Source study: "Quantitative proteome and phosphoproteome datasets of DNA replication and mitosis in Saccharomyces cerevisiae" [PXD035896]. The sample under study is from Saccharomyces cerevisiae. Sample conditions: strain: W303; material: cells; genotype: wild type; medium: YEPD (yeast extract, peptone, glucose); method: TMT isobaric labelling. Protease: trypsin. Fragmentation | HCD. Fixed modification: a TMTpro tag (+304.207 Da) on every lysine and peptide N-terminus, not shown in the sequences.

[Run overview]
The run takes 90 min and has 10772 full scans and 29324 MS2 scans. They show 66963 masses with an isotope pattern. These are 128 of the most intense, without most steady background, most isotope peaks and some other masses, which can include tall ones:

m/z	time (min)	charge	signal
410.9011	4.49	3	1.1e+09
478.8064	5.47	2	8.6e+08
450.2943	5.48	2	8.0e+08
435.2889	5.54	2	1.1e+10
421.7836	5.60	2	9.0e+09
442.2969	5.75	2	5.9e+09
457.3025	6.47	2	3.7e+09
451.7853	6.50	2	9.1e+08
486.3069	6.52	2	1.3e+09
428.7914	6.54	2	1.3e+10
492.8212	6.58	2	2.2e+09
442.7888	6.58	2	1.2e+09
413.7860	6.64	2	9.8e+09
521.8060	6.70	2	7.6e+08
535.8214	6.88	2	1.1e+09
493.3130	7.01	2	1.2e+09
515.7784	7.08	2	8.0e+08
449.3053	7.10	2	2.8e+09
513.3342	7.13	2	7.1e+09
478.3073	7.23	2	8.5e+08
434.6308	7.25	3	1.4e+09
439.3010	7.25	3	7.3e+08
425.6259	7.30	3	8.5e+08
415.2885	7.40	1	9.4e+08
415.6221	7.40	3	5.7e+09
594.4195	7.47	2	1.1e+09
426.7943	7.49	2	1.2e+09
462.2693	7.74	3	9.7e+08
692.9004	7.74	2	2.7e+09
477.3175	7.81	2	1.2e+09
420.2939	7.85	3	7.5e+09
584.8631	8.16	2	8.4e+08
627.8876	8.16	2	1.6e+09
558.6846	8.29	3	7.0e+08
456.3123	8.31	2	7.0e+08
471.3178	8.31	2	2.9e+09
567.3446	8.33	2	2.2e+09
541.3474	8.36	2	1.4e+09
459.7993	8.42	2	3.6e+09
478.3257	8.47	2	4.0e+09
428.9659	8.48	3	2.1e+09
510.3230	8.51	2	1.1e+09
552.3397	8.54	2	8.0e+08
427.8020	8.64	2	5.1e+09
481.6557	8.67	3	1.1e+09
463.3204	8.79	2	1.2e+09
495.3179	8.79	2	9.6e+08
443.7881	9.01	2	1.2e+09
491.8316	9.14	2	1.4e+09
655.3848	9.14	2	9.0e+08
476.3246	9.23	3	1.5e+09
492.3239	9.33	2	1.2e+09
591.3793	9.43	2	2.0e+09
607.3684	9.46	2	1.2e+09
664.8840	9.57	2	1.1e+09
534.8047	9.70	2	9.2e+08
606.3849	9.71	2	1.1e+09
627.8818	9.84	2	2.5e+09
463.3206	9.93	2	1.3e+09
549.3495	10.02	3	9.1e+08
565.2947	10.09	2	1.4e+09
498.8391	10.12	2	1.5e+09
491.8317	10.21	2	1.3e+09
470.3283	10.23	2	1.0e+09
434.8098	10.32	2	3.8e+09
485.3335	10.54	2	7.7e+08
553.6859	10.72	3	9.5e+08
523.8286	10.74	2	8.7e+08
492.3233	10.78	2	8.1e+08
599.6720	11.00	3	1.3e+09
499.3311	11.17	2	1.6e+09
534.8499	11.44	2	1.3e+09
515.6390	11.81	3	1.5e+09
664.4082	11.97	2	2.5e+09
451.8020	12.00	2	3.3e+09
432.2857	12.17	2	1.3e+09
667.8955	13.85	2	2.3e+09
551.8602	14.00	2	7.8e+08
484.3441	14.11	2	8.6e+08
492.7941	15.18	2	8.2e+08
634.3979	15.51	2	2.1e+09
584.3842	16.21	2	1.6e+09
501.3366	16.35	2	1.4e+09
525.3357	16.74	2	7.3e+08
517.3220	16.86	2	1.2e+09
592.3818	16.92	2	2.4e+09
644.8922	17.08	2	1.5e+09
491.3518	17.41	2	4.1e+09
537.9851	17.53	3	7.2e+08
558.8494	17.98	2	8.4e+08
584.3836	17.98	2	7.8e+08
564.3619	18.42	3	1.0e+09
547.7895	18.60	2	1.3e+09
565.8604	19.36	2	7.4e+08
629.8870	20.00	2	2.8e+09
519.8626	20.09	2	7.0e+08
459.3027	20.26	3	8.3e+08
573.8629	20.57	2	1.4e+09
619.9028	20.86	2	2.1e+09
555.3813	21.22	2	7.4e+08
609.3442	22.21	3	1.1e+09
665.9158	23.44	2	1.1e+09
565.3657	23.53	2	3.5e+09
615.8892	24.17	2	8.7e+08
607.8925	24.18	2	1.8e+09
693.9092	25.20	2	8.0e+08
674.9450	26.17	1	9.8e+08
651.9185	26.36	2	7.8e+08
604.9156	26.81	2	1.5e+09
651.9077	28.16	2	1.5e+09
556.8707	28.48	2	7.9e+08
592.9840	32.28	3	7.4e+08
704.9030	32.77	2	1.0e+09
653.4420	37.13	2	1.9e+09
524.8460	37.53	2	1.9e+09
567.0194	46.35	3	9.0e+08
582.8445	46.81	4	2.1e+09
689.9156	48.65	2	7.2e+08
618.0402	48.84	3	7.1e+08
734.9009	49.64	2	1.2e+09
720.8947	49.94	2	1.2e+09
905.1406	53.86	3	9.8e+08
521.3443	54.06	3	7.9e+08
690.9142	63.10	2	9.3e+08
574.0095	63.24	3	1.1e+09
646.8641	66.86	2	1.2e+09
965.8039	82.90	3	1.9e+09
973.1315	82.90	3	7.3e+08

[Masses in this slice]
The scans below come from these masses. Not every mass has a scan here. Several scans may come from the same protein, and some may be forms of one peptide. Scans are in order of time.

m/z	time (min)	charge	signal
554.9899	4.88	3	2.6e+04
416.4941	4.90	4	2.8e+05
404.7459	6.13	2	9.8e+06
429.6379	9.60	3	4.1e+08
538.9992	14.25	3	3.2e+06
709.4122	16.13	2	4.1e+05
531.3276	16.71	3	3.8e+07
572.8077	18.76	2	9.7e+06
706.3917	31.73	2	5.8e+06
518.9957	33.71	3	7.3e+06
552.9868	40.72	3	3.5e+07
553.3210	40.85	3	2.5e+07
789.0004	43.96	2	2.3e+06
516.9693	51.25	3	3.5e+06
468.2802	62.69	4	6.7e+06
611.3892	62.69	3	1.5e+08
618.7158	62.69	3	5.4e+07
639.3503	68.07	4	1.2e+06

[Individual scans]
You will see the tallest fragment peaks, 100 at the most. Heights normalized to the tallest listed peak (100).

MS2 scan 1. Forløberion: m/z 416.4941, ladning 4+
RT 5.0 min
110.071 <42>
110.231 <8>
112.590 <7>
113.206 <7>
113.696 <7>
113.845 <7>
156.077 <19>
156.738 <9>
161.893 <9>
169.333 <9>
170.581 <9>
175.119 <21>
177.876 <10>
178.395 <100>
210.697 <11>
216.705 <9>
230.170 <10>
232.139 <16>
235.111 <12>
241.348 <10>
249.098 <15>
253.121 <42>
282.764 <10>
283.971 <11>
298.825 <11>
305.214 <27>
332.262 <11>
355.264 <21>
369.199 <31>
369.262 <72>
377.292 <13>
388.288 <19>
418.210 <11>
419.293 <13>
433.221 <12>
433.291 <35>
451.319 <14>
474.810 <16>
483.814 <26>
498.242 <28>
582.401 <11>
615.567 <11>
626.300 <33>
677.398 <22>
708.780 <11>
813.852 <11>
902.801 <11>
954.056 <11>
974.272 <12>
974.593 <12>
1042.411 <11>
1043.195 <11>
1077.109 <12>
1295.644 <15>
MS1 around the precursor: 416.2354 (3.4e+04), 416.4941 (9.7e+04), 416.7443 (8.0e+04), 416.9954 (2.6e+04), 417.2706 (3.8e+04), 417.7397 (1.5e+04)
Annotated peaks:
- 369.26: b1^2
- 110.07: H immonium
- 433.29: b2^2
- 626.30: y5
- 369.20: y3
- 498.24: y4
- 305.21: tag ion
- 483.81: b3^2
- 175.12: y1
- 474.81: b3-H2O^2
- 232.14: y2
Proposed sequence: KQTAQEHGR [confident, 99%]

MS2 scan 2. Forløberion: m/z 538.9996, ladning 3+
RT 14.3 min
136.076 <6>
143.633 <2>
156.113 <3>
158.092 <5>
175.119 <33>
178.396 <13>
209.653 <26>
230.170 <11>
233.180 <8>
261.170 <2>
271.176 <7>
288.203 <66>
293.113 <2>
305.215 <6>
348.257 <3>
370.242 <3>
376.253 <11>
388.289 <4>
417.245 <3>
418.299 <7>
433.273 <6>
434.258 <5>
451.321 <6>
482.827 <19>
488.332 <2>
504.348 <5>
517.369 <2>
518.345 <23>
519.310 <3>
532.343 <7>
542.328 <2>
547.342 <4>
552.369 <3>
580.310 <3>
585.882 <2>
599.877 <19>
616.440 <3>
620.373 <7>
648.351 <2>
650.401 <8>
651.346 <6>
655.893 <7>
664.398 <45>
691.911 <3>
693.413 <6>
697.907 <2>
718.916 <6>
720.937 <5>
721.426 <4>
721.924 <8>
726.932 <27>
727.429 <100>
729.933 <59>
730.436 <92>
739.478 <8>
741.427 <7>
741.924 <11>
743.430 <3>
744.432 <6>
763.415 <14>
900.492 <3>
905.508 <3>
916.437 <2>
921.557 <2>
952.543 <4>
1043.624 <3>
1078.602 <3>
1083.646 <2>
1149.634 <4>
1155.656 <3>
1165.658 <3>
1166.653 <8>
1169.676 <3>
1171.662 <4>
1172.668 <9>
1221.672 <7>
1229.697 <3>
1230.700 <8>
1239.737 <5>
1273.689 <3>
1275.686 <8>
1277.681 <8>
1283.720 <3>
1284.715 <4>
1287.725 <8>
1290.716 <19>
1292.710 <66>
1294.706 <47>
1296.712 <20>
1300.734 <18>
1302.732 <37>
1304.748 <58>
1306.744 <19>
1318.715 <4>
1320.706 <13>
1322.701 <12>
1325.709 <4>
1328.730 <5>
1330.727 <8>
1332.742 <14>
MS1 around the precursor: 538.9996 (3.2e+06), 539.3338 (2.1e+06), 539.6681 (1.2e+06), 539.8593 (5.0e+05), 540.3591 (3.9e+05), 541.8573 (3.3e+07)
Annotated peaks:
- 288.20: y2
- 664.40: b7^2
- 175.12: y1
- 518.35: b5^2
- 599.88: b6^2
- 482.83: b4^2
- 376.25: b1
- 620.37: y8^2
- 532.34: b3
- 271.18: y2-NH3
- 136.08: Y immonium
- 305.22: tag ion
- 433.27: b2
- 651.35: y5
- 720.94: b8^2
- 504.35: a3
- 1239.74: y8
- 158.09: y1-NH3
- 348.26: a1
- 417.25: y3
- 580.31: y4
- 542.33: y6^2
- 1083.65: y6
Proposed sequence: AGVKAYELR [confident, 99%]

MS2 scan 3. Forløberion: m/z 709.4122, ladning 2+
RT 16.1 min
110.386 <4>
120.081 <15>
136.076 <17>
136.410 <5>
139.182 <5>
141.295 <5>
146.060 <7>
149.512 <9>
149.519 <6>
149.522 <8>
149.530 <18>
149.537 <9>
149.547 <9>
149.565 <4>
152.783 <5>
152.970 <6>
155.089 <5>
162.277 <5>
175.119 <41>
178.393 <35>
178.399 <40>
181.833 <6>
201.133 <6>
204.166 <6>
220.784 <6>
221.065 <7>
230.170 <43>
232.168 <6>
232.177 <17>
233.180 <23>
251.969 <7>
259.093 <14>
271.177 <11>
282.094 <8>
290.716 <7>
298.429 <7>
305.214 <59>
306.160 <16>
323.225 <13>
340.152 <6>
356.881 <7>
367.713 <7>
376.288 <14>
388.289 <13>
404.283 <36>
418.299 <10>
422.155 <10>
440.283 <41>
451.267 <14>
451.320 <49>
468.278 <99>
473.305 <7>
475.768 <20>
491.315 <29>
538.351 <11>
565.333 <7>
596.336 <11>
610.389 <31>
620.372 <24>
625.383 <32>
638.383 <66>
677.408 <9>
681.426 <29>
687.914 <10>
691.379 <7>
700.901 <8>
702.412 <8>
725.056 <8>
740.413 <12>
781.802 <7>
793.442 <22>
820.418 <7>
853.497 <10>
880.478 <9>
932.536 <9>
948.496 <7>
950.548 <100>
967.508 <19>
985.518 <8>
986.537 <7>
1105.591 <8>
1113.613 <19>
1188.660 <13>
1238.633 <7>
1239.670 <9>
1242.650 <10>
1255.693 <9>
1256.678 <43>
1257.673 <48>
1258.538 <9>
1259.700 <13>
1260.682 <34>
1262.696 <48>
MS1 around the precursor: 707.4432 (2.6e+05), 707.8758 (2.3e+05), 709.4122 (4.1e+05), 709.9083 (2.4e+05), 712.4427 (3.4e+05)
Annotated peaks:
- 950.55: y6
- 468.28: b1
- 305.21: tag ion
- 451.32: y1
- 440.28: a1
- 625.38: y3
- 793.44: b4
- 967.51: b6
- 136.08: Y immonium
- 740.41: y4
- 538.35: y2
- 853.50: y5
- 880.48: b5
- 932.54: y6-H2O
- 700.90: precursor-NH3^2
- 565.33: b2
Proposed sequence: YPLDSSK [confident, 99%]

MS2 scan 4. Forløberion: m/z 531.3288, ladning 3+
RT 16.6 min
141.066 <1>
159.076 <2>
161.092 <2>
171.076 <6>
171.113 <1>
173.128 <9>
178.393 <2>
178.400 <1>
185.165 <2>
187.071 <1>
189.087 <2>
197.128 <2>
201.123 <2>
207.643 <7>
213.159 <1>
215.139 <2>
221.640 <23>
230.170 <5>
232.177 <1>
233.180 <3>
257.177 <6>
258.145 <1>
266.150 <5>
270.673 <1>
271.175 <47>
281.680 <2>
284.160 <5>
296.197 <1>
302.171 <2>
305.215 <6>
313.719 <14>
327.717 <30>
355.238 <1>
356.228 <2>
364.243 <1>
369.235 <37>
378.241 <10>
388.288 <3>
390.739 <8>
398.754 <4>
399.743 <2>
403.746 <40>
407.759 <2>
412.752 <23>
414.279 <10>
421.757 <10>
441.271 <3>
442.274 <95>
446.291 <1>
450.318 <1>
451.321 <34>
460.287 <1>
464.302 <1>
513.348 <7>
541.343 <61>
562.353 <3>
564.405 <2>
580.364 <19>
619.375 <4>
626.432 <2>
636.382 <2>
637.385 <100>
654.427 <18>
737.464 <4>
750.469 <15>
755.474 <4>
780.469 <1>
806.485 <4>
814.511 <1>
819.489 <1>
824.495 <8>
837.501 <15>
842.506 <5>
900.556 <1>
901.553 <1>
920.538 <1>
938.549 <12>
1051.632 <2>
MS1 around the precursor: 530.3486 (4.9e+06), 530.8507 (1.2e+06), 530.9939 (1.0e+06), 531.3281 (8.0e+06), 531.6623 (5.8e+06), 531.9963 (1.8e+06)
Annotated peaks:
- 637.39: y3
- 442.27: b1
- 541.34: b2
- 271.18: b2^2
- 369.24: b4-H2O^2
- 451.32: y1
- 327.72: b3^2
- 412.75: b5-H2O^2
- 221.64: b1^2
- 580.36: y2
- 654.43: b3
- 837.50: y5
- 750.47: y4
- 938.55: y6
- 414.28: a1
- 378.24: b4^2
- 421.76: b5^2
- 173.13: int. SI-CO
- 824.50: b5-H2O
- 513.35: a2
- 171.08: int. TS-H2O
- 305.22: tag ion
- 284.16: int. LTS-H2O
- 842.51: b5
- 755.47: b4
- 619.38: y3-H2O
- 737.46: b4-H2O
- 562.35: y2-H2O
- 189.09: int. TS
- 281.68: y2-H2O^2
- 626.43: a3
- 215.14: int. LT
- 161.09: int. TS-CO
- 159.08: int. GE-CO
- 185.17: int. VL-CO
- 302.17: int. LTS
- 201.12: int. SI
- 197.13: int. LT-H2O
- 1051.63: y7
- 187.07: int. GE
- 171.11: int. IG
- 920.54: y6-H2O
- 819.49: y5-H2O
- 213.16: int. VL
- 258.15: int. SIG
- 814.51: a5
Proposed sequence: HVLTSIGEK [confident, 99%]

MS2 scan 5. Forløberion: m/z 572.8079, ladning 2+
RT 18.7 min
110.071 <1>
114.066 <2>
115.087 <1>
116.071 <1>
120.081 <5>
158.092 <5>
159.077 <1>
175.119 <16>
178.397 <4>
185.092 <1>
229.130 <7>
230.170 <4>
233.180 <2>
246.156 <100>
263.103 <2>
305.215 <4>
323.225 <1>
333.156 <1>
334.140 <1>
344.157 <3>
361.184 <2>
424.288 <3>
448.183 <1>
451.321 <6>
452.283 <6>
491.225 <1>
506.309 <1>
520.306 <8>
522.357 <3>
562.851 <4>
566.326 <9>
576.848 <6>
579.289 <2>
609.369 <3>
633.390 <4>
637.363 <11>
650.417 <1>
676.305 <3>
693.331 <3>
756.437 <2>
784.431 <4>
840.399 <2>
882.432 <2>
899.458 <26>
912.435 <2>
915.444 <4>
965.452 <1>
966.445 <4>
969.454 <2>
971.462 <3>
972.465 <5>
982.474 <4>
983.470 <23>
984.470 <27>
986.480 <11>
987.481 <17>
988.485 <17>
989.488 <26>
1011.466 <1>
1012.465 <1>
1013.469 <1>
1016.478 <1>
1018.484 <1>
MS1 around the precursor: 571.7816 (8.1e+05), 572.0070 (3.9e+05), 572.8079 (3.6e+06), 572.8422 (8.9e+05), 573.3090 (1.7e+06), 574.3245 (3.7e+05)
Annotated peaks:
- 246.16: y2
- 899.46: b5
- 175.12: y1
- 637.36: b3
- 566.33: b2
- 229.13: y2-NH3
- 452.28: b1
- 158.09: y1-NH3
- 120.08: F immonium
- 784.43: b4
- 305.22: tag ion
- 693.33: y6
- 609.37: a3
- 424.29: a1
- 344.16: y3-NH3
- 676.31: y6-NH3
- 882.43: b5-NH3
- 579.29: y5
- 361.18: y3
- 263.10: int. FD
- 756.44: a4
- 333.16: int. NAF
- 491.23: y4-NH3
- 448.18: int. NAFD
- 334.14: int. AFD
Proposed sequence: FNAFDAR [confident, 99%]

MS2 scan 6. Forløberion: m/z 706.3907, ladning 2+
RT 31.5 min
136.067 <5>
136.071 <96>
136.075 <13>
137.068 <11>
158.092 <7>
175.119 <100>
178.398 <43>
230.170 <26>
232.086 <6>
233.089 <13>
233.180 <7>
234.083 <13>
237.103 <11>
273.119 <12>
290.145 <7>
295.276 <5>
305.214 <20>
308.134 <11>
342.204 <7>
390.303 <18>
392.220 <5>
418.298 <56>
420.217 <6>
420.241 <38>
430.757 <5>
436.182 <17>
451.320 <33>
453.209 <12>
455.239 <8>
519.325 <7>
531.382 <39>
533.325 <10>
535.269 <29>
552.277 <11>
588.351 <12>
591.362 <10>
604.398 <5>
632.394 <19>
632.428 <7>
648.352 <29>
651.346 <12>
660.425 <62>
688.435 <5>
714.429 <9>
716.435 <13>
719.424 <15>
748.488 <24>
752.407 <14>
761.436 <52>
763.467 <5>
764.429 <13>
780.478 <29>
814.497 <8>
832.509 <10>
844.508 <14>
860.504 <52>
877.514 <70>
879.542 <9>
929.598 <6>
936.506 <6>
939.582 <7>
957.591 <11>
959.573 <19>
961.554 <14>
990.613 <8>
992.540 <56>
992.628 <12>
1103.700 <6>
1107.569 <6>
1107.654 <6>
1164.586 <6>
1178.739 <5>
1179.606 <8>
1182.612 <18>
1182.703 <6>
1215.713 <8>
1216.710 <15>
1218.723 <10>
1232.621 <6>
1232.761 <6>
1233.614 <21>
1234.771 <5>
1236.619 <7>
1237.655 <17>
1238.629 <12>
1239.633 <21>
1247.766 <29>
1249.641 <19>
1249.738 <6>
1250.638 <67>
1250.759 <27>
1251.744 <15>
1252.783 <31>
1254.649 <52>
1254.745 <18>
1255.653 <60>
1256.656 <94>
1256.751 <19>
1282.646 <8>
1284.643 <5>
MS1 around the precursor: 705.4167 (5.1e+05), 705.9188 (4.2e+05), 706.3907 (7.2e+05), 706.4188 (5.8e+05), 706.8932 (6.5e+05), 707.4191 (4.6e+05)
Annotated peaks:
- 175.12: y1
- 877.51: y7
- 992.54: y8
- 860.50: b5
- 761.44: b4
- 420.24: b1
- 535.27: b2
- 648.35: b3
- 305.21: tag ion
- 959.57: b6
- 1237.66: b8
- 436.18: y3-NH3
- 136.08: Y immonium
- 764.43: y6
- 651.35: y5
- 453.21: y3
- 273.12: y2-NH3
- 552.28: y4
- 832.51: a5
- 158.09: y1-NH3
- 290.15: y2
- 342.20: int. DIL
Proposed sequence: DDILVVYDR [confident, 99%]

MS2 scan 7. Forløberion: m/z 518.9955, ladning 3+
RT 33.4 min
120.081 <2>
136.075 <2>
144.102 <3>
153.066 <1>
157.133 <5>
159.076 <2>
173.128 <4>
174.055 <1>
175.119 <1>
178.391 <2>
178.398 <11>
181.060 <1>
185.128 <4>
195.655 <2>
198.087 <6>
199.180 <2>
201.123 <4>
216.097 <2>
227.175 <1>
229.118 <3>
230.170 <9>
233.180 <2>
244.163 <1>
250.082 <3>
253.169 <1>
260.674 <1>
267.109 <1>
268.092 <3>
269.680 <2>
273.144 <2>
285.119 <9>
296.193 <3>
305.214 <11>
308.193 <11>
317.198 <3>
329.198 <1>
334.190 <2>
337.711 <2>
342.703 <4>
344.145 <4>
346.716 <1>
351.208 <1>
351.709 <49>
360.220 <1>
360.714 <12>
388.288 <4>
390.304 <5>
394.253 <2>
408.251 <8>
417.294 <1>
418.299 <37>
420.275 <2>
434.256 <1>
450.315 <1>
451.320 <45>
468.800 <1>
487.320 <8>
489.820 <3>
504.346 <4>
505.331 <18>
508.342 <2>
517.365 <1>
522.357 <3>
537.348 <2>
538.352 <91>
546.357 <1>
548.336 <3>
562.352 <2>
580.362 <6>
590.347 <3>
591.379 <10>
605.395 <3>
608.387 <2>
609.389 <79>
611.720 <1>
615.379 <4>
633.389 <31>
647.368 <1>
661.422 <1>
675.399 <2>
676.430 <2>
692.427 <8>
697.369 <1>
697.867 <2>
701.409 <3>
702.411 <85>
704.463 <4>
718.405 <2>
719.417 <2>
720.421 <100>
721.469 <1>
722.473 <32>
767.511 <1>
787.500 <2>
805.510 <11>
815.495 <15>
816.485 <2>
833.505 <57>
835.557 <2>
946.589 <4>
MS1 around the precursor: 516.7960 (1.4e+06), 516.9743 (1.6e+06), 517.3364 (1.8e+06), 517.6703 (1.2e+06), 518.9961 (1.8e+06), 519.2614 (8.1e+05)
Annotated peaks:
- 720.42: b4
- 538.35: y2
- 702.41: b4-H2O
- 609.39: y3
- 833.51: b5
- 451.32: y1
- 418.30: b1
- 722.47: y4
- 633.39: b3
- 505.33: b2
- 815.50: b5-H2O
- 805.51: a5
- 305.21: tag ion
- 591.38: y3-H2O
- 692.43: a4
- 487.32: b2-H2O
- 198.09: int. SQ-H2O
- 157.13: int. LA-CO
- 390.30: a1
- 704.46: y4-H2O
- 615.38: b3-H2O
- 201.12: int. SL
- 185.13: int. LA
- 173.13: int. SL-CO
- 946.59: b6
- 296.19: y3-H2O^2
- 605.40: a3
- 816.49: b5-NH3
- 199.18: int. LL-CO
- 216.10: int. SQ
- 159.08: int. AS
- 269.68: y2^2
- 835.56: y5
- 260.67: y2-H2O^2
- 227.18: int. LL
Proposed sequence: ISQSLLASK [confident, 99%]

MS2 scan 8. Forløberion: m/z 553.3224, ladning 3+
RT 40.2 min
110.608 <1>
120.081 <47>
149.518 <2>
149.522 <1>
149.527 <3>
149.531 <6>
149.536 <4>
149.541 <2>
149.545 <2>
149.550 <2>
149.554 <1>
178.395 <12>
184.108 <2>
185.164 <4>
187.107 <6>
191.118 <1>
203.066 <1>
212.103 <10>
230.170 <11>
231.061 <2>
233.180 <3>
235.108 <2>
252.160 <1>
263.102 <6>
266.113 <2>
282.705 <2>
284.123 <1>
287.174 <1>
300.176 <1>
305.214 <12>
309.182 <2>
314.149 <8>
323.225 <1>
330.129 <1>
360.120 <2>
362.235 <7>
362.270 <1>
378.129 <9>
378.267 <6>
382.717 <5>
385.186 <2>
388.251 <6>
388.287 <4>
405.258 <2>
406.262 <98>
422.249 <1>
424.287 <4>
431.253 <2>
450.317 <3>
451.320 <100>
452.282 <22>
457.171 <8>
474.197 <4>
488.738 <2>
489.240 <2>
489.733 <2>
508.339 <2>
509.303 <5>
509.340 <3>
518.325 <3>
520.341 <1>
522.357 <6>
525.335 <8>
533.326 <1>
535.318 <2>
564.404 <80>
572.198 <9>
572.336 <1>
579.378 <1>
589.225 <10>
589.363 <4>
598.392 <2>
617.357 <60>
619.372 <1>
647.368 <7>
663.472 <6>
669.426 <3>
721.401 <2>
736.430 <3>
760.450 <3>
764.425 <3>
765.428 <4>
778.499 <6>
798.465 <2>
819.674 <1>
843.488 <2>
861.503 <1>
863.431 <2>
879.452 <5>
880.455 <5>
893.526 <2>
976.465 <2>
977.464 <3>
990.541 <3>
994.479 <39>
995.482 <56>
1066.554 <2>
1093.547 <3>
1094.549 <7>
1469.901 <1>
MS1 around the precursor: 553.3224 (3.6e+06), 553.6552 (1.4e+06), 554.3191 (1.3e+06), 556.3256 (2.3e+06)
Annotated peaks:
- 451.32: y1
- 406.26: b1
- 564.40: y2
- 617.36: b3
- 995.48: b6 13C
- 120.08: F immonium
- 994.48: b6
- 305.21: tag ion
- 589.23: int. PNFDD
- 212.10: int. PN
- 378.13: int. FDD
- 1094.55: b7 13C
- 263.10: int. FD
- 663.47: y3
- 378.27: a1
- 778.50: y4
- 880.46: b5 13C
- 879.45: b5
- 474.20: int. PNFD
- 765.43: b4 13C
- 589.36: a3
- 977.46: b6-H2O 13C
- 764.43: b4
- 1093.55: b7
- 736.43: a4
- 231.06: int. DD
- 282.71: y2^2
- 235.11: int. FD-CO
- 976.47: b6-H2O
- 893.53: y5
- 184.11: int. PN-CO
- 330.13: int. DDV
- 203.07: int. DD-CO
Proposed sequence: TPNFDDVLK with an M+1 precursor [confident, 99%]

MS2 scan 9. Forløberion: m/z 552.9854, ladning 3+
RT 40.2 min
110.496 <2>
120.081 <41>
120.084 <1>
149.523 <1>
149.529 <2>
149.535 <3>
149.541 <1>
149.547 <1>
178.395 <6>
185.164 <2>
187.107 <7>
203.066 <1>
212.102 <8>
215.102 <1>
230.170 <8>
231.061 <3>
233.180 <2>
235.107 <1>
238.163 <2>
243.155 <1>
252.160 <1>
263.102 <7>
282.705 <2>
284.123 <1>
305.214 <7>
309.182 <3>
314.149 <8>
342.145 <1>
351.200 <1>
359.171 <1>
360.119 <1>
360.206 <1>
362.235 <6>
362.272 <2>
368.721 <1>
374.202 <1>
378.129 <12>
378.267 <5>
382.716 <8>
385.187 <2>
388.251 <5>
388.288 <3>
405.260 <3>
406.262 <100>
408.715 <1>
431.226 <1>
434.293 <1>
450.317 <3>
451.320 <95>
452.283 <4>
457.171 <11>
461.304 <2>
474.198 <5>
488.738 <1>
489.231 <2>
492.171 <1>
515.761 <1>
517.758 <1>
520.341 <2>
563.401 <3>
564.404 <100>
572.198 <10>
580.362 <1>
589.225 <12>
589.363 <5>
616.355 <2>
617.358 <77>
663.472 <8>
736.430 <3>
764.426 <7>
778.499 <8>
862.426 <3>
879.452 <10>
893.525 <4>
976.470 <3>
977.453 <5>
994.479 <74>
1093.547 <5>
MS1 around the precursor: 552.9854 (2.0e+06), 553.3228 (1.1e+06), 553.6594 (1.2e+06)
Annotated peaks:
- 564.40: y2
- 406.26: b1
- 451.32: y1
- 617.36: b3
- 994.48: b6
- 120.08: F immonium
- 378.13: int. FDD
- 589.23: int. PNFDD
- 879.45: b5
- 212.10: int. PN
- 663.47: y3
- 778.50: y4
- 263.10: int. FD
- 305.21: tag ion
- 764.43: b4
- 187.11: int. DV-CO
- 474.20: int. PNFD
- 378.27: a1
- 1093.55: b7
- 977.45: b6-NH3
- 589.36: a3
- 893.53: y5
- 976.47: b6-H2O
- 736.43: a4
- 231.06: int. DD
- 862.43: b5-NH3
- 282.71: y2^2
- 492.17: int. NFDD
- 235.11: int. FD-CO
- 203.07: int. DD-CO
- 359.17: int. PNF
- 215.10: int. DV
- 434.29: y1-NH3
Proposed sequence: TPNFDDVLK [confident, 99%]

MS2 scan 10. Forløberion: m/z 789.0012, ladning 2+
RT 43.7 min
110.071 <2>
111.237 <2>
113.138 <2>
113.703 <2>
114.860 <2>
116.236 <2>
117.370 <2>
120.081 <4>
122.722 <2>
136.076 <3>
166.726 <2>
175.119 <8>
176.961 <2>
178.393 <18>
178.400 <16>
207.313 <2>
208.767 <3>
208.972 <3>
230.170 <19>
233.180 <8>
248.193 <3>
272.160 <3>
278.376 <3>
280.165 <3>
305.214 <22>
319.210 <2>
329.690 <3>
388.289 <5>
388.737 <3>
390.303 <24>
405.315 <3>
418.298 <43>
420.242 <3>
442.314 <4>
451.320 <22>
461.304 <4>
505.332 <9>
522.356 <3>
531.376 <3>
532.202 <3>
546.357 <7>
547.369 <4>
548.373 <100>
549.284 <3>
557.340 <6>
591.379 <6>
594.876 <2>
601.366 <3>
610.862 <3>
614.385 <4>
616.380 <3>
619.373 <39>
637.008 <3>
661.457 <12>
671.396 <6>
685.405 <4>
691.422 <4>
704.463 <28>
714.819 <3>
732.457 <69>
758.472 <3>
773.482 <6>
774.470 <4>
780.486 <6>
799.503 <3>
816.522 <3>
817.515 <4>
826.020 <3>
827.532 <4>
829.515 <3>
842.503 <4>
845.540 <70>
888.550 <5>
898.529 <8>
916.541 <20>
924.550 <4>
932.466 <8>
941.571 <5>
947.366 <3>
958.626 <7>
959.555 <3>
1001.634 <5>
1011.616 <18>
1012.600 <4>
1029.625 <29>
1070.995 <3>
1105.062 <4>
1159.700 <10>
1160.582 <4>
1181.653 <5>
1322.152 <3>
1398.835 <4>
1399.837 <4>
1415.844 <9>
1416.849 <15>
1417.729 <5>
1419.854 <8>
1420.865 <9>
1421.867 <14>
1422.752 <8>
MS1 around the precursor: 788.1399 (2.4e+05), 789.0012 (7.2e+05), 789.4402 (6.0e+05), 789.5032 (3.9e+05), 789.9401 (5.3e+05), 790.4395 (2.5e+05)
Annotated peaks:
- 548.37: y2
- 845.54: y5
- 732.46: b4
- 418.30: b1
- 619.37: b3
- 1029.63: b7
- 704.46: a4
- 390.30: a1
- 305.21: tag ion
- 451.32: y1
- 916.54: b6
- 1011.62: b7-H2O
- 661.46: y3
- 1159.70: y8
- 505.33: b2
- 898.53: b6-H2O
- 958.63: y6
- 591.38: a3
- 780.49: precursor-NH3^2
- 1001.63: a7
- 888.55: a6
- 827.53: y5-H2O
- 1012.60: b7-NH3
- 829.52: b5
- 601.37: b3-H2O
Proposed sequence: ISNLPSLPK [confident, 99%]

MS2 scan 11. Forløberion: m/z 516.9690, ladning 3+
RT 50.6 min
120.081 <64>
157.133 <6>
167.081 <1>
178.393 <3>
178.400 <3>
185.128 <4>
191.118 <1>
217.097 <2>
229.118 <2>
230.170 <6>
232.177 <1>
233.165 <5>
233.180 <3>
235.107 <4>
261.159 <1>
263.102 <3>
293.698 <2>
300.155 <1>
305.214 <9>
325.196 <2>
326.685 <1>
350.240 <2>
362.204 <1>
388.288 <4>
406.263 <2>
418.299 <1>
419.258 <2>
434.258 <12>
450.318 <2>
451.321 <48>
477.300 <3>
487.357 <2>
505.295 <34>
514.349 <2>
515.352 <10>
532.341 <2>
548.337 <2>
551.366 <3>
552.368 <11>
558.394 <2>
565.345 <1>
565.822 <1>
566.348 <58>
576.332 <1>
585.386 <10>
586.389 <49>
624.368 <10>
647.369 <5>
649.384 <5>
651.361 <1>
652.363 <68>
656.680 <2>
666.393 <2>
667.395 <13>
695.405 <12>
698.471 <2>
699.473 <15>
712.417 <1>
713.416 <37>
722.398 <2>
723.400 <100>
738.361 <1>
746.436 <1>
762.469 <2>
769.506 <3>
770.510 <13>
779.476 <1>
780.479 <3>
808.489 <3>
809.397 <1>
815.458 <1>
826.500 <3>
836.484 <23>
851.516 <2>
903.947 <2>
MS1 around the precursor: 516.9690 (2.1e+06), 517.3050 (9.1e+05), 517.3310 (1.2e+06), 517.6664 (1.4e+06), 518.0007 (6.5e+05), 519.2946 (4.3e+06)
Annotated peaks:
- 723.40: b4
- 652.36: b3
- 120.08: F immonium
- 566.35: y2
- 451.32: y1
- 713.42: y3
- 505.30: b2
- 836.48: b5
- 695.41: y3-H2O
- 434.26: b1
- 624.37: a3
- 305.21: tag ion
- 157.13: int. AL-CO
- 233.17: int. LF-CO
- 185.13: int. AL
- 235.11: int. FD-CO
- 808.49: y4-H2O
- 263.10: int. FD
- 826.50: y4
- 477.30: a2
- 548.34: y2-H2O
- 406.26: a1
- 261.16: int. LF
Proposed sequence: EAFALFDK [confident, 99%]

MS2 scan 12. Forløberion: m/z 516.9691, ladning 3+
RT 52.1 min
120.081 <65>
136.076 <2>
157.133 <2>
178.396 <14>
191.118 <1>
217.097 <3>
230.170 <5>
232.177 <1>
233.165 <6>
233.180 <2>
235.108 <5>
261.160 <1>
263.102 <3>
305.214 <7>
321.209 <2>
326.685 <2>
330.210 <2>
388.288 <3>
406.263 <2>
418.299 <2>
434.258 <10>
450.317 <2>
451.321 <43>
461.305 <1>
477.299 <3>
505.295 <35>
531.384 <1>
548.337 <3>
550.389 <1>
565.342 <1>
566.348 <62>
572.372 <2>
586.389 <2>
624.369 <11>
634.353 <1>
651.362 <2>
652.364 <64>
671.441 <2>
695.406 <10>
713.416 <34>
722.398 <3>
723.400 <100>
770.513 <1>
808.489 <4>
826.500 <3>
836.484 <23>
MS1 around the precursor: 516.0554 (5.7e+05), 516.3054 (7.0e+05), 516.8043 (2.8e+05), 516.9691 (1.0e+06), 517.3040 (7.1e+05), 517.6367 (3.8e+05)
Same precursor as scan 11, but 2 min later. The peaks in common include scan 11's b2, b3, b4, b5, y1, y2, y3 and y4.
Annotated peaks:
- 723.40: b4
- 120.08: F immonium
- 652.36: b3
- 566.35: y2
- 451.32: y1
- 505.30: b2
- 713.42: y3
- 836.48: b5
- 624.37: a3
- 434.26: b1
- 695.41: y3-H2O
- 305.21: tag ion
- 233.17: int. LF-CO
- 235.11: int. FD-CO
- 808.49: y4-H2O
- 263.10: int. FD
- 548.34: y2-H2O
- 477.30: a2
- 826.50: y4
- 406.26: a1
- 261.16: int. LF
- 634.35: b3-H2O
Proposed sequence: EAFALFDK [confident, 99%]

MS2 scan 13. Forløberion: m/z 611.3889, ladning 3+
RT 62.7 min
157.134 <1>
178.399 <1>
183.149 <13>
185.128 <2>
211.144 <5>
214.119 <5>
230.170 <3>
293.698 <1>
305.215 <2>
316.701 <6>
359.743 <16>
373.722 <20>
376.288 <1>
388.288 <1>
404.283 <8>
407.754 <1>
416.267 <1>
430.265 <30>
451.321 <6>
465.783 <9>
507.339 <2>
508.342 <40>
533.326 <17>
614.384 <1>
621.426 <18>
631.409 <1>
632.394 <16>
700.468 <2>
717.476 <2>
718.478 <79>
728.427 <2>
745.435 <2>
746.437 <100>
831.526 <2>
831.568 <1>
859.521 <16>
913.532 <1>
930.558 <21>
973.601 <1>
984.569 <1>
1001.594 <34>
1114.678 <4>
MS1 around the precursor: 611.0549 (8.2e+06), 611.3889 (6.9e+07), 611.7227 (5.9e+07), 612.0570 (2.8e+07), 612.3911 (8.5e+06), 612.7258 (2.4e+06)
Annotated peaks:
- 746.44: b4
- 718.48: y4
- 508.34: y2
- 1001.59: b7
- 930.56: b6
- 621.43: y3
- 533.33: b2
- 632.39: b3
- 359.74: y4^2
- 859.52: b5
- 183.15: int. IP-CO
- 404.28: b1
- 451.32: y1
- 211.14: int. IP
- 214.12: int. VN
- 1114.68: b8
- 728.43: b4-H2O
- 305.22: tag ion
- 700.47: y4-H2O
- 831.53: a5
- 185.13: int. LA
- 973.60: a7
- 984.57: b7-NH3
- 157.13: int. LA-CO
- 913.53: b6-NH3
- 614.38: b3-H2O
- 831.57: y5
- 376.29: a1
Proposed sequence: VEVNLAAIPLGK [confident, 99%]

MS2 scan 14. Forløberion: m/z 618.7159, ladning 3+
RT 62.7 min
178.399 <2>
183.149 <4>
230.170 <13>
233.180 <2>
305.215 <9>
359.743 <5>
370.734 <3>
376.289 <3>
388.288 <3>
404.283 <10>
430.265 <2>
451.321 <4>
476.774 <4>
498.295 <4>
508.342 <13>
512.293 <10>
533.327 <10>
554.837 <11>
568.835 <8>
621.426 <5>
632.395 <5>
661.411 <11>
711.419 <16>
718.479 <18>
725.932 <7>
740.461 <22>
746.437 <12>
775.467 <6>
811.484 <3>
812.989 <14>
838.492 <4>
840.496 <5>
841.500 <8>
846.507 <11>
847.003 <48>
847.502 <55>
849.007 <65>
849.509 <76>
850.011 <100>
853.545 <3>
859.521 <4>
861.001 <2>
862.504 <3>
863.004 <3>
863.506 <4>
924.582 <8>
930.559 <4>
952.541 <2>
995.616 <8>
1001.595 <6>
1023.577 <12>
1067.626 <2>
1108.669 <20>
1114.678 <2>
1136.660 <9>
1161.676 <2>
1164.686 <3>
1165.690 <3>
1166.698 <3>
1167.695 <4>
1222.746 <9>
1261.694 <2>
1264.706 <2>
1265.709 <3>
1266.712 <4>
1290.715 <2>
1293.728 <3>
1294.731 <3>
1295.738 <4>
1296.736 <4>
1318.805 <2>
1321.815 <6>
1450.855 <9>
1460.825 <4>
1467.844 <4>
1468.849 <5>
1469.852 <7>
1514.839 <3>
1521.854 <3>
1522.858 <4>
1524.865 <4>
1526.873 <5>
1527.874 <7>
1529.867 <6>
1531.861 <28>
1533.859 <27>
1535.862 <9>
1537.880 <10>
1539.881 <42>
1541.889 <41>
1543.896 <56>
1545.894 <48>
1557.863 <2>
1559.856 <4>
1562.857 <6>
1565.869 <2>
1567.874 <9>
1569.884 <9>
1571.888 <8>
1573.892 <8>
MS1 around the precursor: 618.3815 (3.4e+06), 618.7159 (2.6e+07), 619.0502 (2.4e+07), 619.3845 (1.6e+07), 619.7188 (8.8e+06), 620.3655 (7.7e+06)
Annotated peaks: -
Proposed sequence: no reliable match

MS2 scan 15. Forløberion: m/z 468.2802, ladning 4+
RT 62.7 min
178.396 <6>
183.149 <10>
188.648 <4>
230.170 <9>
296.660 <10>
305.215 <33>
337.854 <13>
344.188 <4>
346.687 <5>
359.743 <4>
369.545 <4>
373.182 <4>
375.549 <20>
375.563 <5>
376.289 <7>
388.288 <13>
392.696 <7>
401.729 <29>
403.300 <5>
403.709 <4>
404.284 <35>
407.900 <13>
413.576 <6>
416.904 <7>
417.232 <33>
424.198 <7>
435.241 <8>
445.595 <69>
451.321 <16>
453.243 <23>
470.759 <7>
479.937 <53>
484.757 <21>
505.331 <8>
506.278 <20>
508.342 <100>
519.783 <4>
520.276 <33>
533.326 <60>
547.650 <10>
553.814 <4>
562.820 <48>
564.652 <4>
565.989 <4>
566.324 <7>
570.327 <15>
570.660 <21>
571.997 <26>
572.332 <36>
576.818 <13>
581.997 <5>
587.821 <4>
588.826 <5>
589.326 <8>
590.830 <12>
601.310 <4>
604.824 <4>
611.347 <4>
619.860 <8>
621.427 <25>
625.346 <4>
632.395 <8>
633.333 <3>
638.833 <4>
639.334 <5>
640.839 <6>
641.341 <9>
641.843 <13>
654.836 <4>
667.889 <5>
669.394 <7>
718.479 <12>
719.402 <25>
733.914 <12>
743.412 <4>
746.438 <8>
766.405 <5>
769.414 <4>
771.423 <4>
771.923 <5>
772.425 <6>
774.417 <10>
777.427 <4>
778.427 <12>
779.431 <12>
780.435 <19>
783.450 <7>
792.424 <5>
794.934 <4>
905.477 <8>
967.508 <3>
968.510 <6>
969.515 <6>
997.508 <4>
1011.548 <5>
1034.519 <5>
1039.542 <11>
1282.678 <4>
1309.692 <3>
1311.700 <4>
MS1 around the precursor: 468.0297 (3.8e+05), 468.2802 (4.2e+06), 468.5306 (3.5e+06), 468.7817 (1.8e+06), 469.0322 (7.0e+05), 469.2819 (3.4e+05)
Annotated peaks: -
Proposed sequence: none found

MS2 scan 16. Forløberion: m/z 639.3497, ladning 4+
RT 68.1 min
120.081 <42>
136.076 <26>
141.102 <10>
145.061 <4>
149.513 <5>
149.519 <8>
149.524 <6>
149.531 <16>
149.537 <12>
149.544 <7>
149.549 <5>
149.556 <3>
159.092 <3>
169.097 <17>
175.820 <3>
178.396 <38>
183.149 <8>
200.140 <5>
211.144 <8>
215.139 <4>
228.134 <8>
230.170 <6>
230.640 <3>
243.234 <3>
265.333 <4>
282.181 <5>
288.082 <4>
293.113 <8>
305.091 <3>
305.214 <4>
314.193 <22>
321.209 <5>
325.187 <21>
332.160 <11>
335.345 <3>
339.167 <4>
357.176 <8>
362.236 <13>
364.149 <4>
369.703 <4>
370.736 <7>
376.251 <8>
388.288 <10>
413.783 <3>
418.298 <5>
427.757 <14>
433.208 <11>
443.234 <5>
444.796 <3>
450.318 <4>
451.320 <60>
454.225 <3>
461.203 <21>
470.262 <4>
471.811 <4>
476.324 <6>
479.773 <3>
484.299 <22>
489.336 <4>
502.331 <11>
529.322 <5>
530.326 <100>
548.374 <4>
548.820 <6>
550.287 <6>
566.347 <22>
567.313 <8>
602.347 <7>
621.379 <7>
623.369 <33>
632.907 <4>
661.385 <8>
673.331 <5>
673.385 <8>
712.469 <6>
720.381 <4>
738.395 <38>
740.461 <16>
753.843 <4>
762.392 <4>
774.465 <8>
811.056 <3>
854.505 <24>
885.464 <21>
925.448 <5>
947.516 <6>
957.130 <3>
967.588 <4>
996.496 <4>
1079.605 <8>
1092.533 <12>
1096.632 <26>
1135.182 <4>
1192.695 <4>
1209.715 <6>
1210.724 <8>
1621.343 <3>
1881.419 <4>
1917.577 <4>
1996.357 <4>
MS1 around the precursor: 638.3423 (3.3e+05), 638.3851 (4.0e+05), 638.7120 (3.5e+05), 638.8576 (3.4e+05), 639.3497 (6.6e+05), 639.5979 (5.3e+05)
Annotated peaks:
- 530.33: b3
- 451.32: y1
- 120.08: F immonium
- 738.40: y4
- 623.37: y3
- 136.08: Y immonium
- 1096.63: b8
- 854.51: b6
- 566.35: y2
- 461.20: int. PAYE
- 325.19: int. PLN
- 885.46: y5
- 169.10: int. PA
- 740.46: b5
- 362.24: b1
- 502.33: a3
- 332.16: int. PAY
- 141.10: int. PA-CO
- 183.15: int. PL-CO
- 1079.61: b8-NH3
- 567.31: int. PLNLE
- 211.14: int. PL
- 293.11: int. YE
- 357.18: int. NLE
- 228.13: int. LN
- 1210.72: b9 13C
- 1209.72: b9
- 712.47: a5
- 200.14: int. LN-CO
- 673.33: y9^2
- 282.18: int. APL
- 443.23: y5^2
- 967.59: b7
- 369.70: y4^2
- 288.08: int. DGD
- 1192.70: b9-NH3
- 339.17: int. NLE-H2O
- 996.50: y6-H2O
- 720.38: y4-H2O
- 364.15: int. AYE
- 305.21: tag ion
- 470.26: int. LNLE
Proposed sequence: GPAPLNLEIPAYEFDGDK [confident, 99%]

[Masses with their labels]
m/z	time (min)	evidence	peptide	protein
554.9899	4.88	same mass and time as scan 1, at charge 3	KQTAQEHGR	YRA2
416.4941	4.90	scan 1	KQTAQEHGR	YRA2
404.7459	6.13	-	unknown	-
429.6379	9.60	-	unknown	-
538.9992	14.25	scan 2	AGVKAYELR	RPL35A
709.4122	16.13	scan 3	YPLDSSK	TUM1
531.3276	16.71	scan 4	HVLTSIGEK	CMD1
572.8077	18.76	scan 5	FNAFDAR	TUM1
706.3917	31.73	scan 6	DDILVVYDR	TUM1
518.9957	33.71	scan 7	ISQSLLASK	RIP1
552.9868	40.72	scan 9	TPNFDDVLK	RIP1
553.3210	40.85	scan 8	TPNFDDVLK with an M+1 precursor	RIP1
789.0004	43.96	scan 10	ISNLPSLPK	FYV8
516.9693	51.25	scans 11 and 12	EAFALFDK	CMD1
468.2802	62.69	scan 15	unknown	-
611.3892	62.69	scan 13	VEVNLAAIPLGK	RIP1
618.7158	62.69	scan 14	unknown	-
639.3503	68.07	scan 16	GPAPLNLEIPAYEFDGDK	RIP1

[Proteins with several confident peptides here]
- Scans 3, 5 and 6: 3 peptides of Thiosulfate sulfurtransferase TUM1 (TUM1, Q08686). These scans cover residues 90-98, 133-139 and 181-187 of its 304 residues.
- Scans 4, 11 and 12: 2 peptides of Calmodulin (CMD1, P06787). These scans cover residues 15-22 and 108-116 of its 147 residues.
- Scans 7, 8, 9, 13 and 16: 4 peptides of Cytochrome b-c1 complex subunit Rieske, mitochondrial (RIP1, P08067). These scans cover residues 23-31, 36-44, 94-105 and 194-211 of its 215 residues.